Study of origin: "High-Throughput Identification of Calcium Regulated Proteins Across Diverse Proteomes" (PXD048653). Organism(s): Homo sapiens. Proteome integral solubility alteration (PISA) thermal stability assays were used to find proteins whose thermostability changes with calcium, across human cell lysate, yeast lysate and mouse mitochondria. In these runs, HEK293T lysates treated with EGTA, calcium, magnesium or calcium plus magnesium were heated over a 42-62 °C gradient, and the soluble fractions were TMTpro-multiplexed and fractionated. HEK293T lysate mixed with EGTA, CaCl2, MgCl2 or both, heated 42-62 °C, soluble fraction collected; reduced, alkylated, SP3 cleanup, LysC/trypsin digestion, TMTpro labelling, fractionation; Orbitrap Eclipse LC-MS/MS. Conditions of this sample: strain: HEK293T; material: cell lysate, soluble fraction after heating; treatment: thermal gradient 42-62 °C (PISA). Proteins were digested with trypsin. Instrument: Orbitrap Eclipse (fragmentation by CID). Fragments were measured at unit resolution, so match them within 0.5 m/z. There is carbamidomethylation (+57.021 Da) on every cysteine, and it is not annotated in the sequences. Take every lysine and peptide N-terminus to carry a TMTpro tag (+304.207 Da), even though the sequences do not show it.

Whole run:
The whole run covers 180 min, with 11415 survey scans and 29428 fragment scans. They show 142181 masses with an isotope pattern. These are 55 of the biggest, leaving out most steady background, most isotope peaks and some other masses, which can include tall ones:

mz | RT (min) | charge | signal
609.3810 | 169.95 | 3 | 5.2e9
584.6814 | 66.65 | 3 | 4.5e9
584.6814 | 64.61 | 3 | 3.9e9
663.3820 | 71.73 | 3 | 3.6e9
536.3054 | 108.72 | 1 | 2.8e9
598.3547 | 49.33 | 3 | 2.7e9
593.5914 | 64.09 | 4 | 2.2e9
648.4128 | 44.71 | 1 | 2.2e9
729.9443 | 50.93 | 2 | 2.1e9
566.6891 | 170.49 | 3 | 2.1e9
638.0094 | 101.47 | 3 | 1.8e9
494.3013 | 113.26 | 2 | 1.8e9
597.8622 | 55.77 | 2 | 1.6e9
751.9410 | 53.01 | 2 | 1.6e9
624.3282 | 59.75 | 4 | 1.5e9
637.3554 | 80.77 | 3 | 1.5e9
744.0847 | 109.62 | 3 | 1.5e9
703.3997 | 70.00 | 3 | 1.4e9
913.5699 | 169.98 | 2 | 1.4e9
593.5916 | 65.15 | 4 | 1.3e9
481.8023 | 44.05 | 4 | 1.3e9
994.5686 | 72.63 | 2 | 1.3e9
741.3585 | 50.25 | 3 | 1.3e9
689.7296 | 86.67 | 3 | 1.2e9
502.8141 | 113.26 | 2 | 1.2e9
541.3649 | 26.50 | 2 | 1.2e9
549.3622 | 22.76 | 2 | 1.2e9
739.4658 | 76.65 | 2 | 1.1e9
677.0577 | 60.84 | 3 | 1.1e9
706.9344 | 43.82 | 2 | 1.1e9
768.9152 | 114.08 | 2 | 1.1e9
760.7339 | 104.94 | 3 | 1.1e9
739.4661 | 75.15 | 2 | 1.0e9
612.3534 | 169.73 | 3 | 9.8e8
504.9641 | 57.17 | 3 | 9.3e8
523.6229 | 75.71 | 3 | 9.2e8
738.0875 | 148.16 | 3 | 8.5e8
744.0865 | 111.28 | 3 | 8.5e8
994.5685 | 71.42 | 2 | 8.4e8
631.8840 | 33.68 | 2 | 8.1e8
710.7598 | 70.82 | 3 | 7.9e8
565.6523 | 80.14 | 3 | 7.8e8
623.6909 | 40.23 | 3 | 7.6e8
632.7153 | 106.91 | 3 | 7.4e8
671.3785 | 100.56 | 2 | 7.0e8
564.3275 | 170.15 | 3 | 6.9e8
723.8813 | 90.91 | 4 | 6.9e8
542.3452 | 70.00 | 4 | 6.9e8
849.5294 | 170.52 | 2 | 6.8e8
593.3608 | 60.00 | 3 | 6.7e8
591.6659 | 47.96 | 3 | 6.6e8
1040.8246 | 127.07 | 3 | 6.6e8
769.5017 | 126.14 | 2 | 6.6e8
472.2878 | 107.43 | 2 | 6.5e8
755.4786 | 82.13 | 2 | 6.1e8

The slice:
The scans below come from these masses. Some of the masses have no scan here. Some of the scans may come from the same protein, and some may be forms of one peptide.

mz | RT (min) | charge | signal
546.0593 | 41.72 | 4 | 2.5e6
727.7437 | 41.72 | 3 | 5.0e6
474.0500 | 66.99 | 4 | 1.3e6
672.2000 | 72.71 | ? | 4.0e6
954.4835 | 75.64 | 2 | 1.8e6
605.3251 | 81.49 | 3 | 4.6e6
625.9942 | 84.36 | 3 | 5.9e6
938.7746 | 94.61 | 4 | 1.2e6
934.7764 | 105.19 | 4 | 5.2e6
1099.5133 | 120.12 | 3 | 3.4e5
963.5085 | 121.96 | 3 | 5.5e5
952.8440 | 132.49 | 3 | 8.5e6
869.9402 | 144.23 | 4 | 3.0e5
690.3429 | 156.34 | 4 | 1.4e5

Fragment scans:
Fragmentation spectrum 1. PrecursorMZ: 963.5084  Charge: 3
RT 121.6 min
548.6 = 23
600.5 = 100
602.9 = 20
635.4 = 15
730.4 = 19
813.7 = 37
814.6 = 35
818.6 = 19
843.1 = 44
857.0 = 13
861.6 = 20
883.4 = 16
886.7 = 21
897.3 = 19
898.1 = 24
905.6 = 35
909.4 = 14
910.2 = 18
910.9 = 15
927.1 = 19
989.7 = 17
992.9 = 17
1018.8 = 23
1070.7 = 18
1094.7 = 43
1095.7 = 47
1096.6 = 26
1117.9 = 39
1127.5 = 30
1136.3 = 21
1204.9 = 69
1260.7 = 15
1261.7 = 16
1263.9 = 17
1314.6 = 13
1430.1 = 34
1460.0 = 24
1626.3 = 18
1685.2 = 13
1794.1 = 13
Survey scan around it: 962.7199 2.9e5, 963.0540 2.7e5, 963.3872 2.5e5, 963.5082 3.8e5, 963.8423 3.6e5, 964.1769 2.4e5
Candidate: IVSAGEQQSPQPVSSALSW[Dioxidation]PITGGR
ID confidence: weak
Close rivals: nothing close
Ion assignments:
600.5 y6+
1204.9 b9+
843.1 y16++
1117.9 b8+
813.7 b13++
905.6 y8+
1430.1 b11+
1460.0 y14+
1018.8 y9+
886.7 y17++
1136.3 b19-H2O++
861.6 b6+
818.6 y7+
730.4 y14++
992.9 b17++
989.7 b7+
1263.9 y12+
857.0 b14++

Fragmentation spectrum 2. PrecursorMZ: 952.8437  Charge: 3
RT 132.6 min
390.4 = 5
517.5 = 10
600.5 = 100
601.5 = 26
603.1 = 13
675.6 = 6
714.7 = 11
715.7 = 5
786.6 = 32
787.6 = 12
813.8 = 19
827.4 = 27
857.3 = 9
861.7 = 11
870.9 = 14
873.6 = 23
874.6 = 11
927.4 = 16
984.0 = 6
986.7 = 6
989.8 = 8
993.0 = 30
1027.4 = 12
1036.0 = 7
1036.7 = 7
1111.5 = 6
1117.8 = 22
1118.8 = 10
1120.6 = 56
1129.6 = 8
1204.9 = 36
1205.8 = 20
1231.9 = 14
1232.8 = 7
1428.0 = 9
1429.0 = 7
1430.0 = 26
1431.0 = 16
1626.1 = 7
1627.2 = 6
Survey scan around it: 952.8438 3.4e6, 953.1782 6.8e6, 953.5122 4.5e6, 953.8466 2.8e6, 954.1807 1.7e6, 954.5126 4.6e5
Candidate: IVSAGEQQSPQPVSSALSWPITGGR
ID confidence: very strong
Close rivals: nothing close
Ion assignments:
600.5 y6+
1120.6 b19-H2O++
1204.9 b9+
786.6 y7+
993.0 b17++
827.4 y16++
601.5 y6+ isotope
1430.0 b11+
873.6 y8+
1117.8 b8+
1205.8 b9+ isotope
813.8 b13++
927.4 b16-H2O++
1431.0 b11+ isotope
1231.9 y12+
870.9 y17++
603.1 b9++
787.6 y7+ isotope
1027.4 b18-H2O++
861.7 b6+
874.6 y8+ isotope
714.7 y14++ or b5-H2O+
1118.8 b8+ isotope
517.5 b2+
1428.0 y14+
857.3 b14++
989.8 b7+
1232.8 y12+ isotope
1626.1 b13+
1429.0 y14+ isotope
986.7 y9+
984.0 b17-H2O++
675.6 b4+
1627.2 b13+ isotope
390.4 y4+

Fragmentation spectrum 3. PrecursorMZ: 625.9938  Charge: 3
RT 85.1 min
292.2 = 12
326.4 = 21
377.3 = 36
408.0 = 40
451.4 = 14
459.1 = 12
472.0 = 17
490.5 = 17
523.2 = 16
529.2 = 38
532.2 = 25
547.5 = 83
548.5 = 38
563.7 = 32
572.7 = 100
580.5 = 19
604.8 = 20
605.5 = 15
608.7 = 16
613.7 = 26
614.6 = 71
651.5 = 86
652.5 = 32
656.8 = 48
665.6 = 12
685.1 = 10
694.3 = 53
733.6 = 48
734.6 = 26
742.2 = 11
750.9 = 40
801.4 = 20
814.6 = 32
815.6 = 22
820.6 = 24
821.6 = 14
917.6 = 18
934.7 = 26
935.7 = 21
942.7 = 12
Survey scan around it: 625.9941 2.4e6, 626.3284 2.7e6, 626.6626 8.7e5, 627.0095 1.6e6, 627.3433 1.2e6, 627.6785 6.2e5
Candidate: QFAYQNSWGLTTR
ID confidence: very strong
Close rivals: nothing close
Ion assignments:
572.7 b7++
651.5 b3+
547.5 y5+
694.3 b9++
733.6 y6+
750.9 b10++
548.5 y5+ isotope
529.2 b6++
377.3 y3+
652.5 b3+ isotope
814.6 b4+
934.7 y8+
613.7 y10++
734.6 y6+ isotope
532.2 y9++
820.6 y7+
326.4 b3++
801.4 b11++
580.5 b2+
917.6 y8-NH3+
490.5 y4+
472.0 b5++
821.6 y7+ isotope
665.6 b8++
942.7 b5+
685.1 b9-H2O++

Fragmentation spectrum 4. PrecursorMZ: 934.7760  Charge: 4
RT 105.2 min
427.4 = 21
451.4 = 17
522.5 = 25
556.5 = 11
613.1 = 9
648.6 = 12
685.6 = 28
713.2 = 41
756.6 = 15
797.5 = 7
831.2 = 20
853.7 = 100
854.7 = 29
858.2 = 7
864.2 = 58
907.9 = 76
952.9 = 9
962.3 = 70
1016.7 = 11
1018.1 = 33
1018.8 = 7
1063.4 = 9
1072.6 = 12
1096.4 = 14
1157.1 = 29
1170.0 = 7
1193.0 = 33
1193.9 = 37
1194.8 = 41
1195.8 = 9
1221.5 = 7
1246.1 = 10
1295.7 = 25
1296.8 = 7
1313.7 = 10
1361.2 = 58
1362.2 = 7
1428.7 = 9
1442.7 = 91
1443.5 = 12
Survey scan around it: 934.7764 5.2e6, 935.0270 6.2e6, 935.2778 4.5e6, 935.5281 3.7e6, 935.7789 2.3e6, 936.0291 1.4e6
Candidate: SGKTELAEPIAIRPTSETVMYPAYAK
ID confidence: very strong
Close rivals: nothing close
Ion assignments:
853.7 y5+ or a3+
1442.7 b21++
907.9 b20+++
962.3 b21+++
1361.2 b20++
864.2 b19+++
713.2 b8++
1018.1 b23+++
1157.1 y18++
685.6 y3+
522.5 y2+
1295.7 b19++ or b7+
427.4 y5++
831.2 b18+++
451.4 y1+
756.6 y4+
1096.4 b25+++
1072.6 b24+++
648.6 b7++
556.5 b5++
1016.7 y6+
1246.1 b18++
1313.7 y21++
952.9 y23+++
1428.7 y23++
613.1 b6++
797.5 b17+++
1221.5 y19++

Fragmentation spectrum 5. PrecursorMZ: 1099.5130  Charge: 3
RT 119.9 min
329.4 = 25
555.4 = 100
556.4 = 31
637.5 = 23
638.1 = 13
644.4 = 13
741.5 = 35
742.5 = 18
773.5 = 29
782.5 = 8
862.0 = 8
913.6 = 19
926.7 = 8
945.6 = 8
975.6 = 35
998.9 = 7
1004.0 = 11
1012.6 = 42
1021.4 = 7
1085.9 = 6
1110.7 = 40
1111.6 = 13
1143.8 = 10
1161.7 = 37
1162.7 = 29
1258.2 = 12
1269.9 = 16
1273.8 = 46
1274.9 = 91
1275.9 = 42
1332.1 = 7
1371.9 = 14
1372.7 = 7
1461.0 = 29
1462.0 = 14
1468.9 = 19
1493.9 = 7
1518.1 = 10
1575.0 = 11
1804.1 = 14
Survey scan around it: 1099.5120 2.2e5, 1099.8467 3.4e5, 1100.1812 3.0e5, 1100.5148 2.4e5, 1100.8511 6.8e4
Candidate: GGGPAETTWLGEGGGGDGYYPSGGAWPEPGR
ID confidence: very strong
Close rivals: nothing close
Ion assignments:
555.4 y5+
1274.9 b10+
1273.8 y12+
1275.9 b10+ isotope
1110.7 y11+
1161.7 b9+ or y23++
741.5 y6+
975.6 b8+
556.4 y5+ isotope
1461.0 b12+
773.5 b6+
329.4 y3+
637.5 y12++
742.5 y6+ isotope
1269.9 b25-H2O++
1371.9 b26++
1462.0 b12+ isotope
1804.1 b17+
1111.6 y11+ isotope
644.4 b5+
1575.0 b14+
1143.8 b9-H2O+
1518.1 b13+
862.0 y17++
926.7 y9+
1493.9 y14+
1332.1 b11+

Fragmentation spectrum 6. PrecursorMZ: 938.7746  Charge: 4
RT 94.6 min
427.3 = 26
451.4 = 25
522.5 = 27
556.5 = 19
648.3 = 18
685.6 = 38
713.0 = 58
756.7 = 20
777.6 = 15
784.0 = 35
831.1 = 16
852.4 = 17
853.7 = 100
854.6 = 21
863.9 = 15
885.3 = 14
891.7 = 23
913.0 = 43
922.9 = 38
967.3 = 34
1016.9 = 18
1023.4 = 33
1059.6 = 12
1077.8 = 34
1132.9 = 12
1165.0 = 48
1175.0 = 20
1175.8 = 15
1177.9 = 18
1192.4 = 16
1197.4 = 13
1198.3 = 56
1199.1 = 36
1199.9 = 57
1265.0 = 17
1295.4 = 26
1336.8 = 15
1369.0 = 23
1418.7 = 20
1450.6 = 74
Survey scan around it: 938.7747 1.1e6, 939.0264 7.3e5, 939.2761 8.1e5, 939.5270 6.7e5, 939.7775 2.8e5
Against scan 4, this peptide measures about 15.99 Da heavier. The peaks in common include that scan's b8++, b18+++, y1+, y2+, y3+, y4+, y5++ and y6+. Shifted by that mass, divided by the ion's charge: scan 4's b20++ to 1369.0, b20+++ to 913.0, b21++ to 1450.6, b23+++ to 1023.4, b24+++ to 1077.8.
Candidate: SGKTELAEPIAIRPTSETVM[Oxidation]YPAYAK
ID confidence: very strong
Close rivals: nothing close
Ion assignments:
853.7 y5+ or a3+
1450.6 b21++
713.0 b8++
1165.0 y18++
913.0 b20+++
685.6 y3+
967.3 b21+++ or y14++
1077.8 b24+++
1023.4 b23+++
522.5 y2+
427.3 y5++
1295.4 b19++
451.4 y1+
1369.0 b20++
756.7 y4+
556.5 b5++
1016.9 y6+
1265.0 y20++
831.1 b18+++
1059.6 y16++

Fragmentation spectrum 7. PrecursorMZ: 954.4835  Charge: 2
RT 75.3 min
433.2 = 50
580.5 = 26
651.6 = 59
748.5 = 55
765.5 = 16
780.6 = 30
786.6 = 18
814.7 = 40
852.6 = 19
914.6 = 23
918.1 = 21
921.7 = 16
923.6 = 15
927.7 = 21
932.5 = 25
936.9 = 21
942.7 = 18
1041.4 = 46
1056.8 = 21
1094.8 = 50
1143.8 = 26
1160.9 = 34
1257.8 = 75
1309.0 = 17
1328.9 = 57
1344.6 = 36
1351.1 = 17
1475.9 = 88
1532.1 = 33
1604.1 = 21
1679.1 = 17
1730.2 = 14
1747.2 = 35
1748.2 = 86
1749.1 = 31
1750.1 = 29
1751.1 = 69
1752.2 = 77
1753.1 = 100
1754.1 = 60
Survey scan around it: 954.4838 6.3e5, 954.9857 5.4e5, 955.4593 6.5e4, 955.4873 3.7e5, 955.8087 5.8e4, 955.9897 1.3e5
Against scan 3, the neutral mass is about 31.99 Da heavier. The peaks in common include that scan's b2+, b3+, b4+ and b5+. Moved by the same mass: scan 3's y6+ to 765.5, y7+ to 852.6.
Candidate: QFAYQNSW[Dioxidation]GLTTR
ID confidence: strong
Close rivals: nothing close
Ion assignments:
1475.9 y12+
1257.8 y10+
651.6 b3+
1328.9 y11+
1094.8 y9+
814.7 b4+
1532.1 b10+
1143.8 b7+
580.5 b2+
914.6 a5+
1056.8 b6+
852.6 y7+
786.6 a4+
942.7 b5+
765.5 y6+

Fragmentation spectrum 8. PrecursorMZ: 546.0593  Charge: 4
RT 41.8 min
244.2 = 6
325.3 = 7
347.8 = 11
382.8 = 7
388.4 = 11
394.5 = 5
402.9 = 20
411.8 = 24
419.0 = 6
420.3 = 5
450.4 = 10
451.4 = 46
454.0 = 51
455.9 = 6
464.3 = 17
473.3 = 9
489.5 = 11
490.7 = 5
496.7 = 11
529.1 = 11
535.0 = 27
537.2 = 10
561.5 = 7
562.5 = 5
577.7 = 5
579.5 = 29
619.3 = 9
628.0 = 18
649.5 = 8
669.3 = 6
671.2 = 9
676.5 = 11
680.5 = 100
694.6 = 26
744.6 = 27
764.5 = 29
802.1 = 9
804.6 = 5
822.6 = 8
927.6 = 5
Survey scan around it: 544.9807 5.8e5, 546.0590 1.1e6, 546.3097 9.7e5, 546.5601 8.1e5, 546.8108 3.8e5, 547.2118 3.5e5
Candidate: ALCDYKQDQK
ID confidence: very strong
Close rivals: nothing close
Ion assignments:
680.5 b6++
451.4 y1+
579.5 y2+
764.5 b4+
744.6 b7++
694.6 y3+
411.8 y4++
628.0 y5++
464.3 b5++
676.5 y3-H2O+
347.8 y3++
489.5 b2+
802.1 b8++
649.5 b3+
822.6 y4+
561.5 y2-H2O+
325.3 b3++
927.6 b5+
804.6 y4-H2O+

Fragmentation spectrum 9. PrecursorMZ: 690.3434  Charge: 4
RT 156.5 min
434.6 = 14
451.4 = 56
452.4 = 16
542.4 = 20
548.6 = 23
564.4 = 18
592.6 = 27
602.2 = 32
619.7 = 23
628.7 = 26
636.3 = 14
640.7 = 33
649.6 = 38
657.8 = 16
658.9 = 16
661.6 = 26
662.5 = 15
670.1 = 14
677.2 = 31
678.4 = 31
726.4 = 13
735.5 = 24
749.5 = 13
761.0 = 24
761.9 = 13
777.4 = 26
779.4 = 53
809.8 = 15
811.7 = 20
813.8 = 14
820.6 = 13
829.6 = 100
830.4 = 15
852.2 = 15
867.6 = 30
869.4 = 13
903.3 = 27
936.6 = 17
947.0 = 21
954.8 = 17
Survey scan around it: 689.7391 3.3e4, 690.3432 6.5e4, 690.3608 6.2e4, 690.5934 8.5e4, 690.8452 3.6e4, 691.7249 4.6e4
Candidate: LSSCDSFTSTINELNHCLSLR
ID confidence: strong
Close rivals: nothing close
Ion assignments:
829.6 y14++
779.4 y13++
867.6 b5+
903.3 y15++
592.6 b3+
628.7 y10++
954.8 b6+
936.6 b6-H2O+
809.8 b12++
670.1 y17+++

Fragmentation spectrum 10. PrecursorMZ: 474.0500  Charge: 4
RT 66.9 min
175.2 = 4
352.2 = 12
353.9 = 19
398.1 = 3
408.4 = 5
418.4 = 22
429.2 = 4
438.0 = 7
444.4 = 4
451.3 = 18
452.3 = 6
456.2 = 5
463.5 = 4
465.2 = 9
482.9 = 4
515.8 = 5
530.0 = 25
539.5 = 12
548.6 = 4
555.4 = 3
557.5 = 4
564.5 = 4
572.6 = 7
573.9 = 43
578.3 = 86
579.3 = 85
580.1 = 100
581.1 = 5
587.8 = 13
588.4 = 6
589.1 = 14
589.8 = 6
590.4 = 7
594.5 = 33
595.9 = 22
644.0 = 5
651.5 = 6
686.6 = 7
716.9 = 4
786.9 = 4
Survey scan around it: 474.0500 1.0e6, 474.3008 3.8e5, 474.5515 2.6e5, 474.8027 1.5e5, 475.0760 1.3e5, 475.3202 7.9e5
Candidate: RIELLEEVKR
ID confidence: very strong
Close rivals: nothing close
Ion assignments:
573.9 b9+++
594.5 b7++
530.0 b6++
418.4 y4++
595.9 y7++
353.9 y3++
352.2 b3++
539.5 y6++
465.2 b5++
590.4 y2-NH3+
644.0 b8++
175.2 y1+
716.9 y9++
482.9 y5++

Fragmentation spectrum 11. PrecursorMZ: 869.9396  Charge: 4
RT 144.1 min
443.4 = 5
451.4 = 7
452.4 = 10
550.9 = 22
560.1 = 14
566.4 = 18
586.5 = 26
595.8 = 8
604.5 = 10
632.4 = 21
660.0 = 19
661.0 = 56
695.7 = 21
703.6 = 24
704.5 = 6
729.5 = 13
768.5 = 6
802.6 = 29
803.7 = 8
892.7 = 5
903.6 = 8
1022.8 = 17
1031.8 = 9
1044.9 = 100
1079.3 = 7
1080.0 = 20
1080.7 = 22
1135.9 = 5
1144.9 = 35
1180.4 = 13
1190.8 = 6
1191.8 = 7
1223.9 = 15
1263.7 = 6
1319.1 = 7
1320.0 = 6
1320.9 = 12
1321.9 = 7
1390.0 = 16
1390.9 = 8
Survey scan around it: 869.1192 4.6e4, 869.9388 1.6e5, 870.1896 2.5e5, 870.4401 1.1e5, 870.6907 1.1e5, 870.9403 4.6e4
Candidate: DLAVVTQSAEAPAEEDLLGPNCYYDK
ID confidence: very strong
Close rivals: nothing close
Ion assignments:
1044.9 y15++
661.0 y8++
1144.9 y17++
802.6 b5+
703.6 b4+
632.4 y7++
695.7 b11++
1080.0 y16++
660.0 b10++
566.4 y2+
1022.8 b17++
1390.0 b11+
1223.9 y19++
560.1 b8++
729.5 y3+
1180.4 y18++
1320.9 y8+
604.5 b3+
452.4 b6++
1031.8 b7+
803.7 b5+ isotope
903.6 b6+
1390.9 b11+ isotope
1079.3 b18++
451.4 y1+
1321.9 y8+ isotope
704.5 b4+ isotope
1263.7 y7+
892.7 y4+
1135.9 y17-H2O++

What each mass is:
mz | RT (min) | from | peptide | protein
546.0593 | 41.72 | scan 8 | ALCDYKQDQK | DSP
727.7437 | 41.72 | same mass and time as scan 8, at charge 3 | ALCDYKQDQK | DSP
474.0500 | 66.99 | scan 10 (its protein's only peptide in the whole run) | RIELLEEVKR | AQR (rests on one peptide)
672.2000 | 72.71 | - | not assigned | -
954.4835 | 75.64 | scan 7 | QFAYQNSW[Dioxidation]GLTTR | EPRS1
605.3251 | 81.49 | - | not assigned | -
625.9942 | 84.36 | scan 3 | QFAYQNSWGLTTR | EPRS1
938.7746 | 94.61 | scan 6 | SGKTELAEPIAIRPTSETVM[Oxidation]YPAYAK | EPRS1
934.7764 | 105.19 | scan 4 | SGKTELAEPIAIRPTSETVMYPAYAK | EPRS1
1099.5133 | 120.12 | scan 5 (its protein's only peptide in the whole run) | GGGPAETTWLGEGGGGDGYYPSGGAWPEPGR | BAG4 (rests on one peptide)
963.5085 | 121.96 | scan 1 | IVSAGEQQSPQPVSSALSW[Dioxidation]PITGGR (only a guess) | LLGL1, if the peptide is right
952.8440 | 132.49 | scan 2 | IVSAGEQQSPQPVSSALSWPITGGR | LLGL1
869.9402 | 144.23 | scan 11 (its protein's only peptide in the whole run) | DLAVVTQSAEAPAEEDLLGPNCYYDK | LSM14B (rests on one peptide)
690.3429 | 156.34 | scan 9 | LSSCDSFTSTINELNHCLSLR | EPRS1

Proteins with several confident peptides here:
- Scans 3, 4, 6, 7 and 9: 3 peptides of Bifunctional glutamate/proline--tRNA ligase (EPRS1, P07814). These scans cover residues 89-109, 1107-1132 and 1266-1278 of its 1512 residues.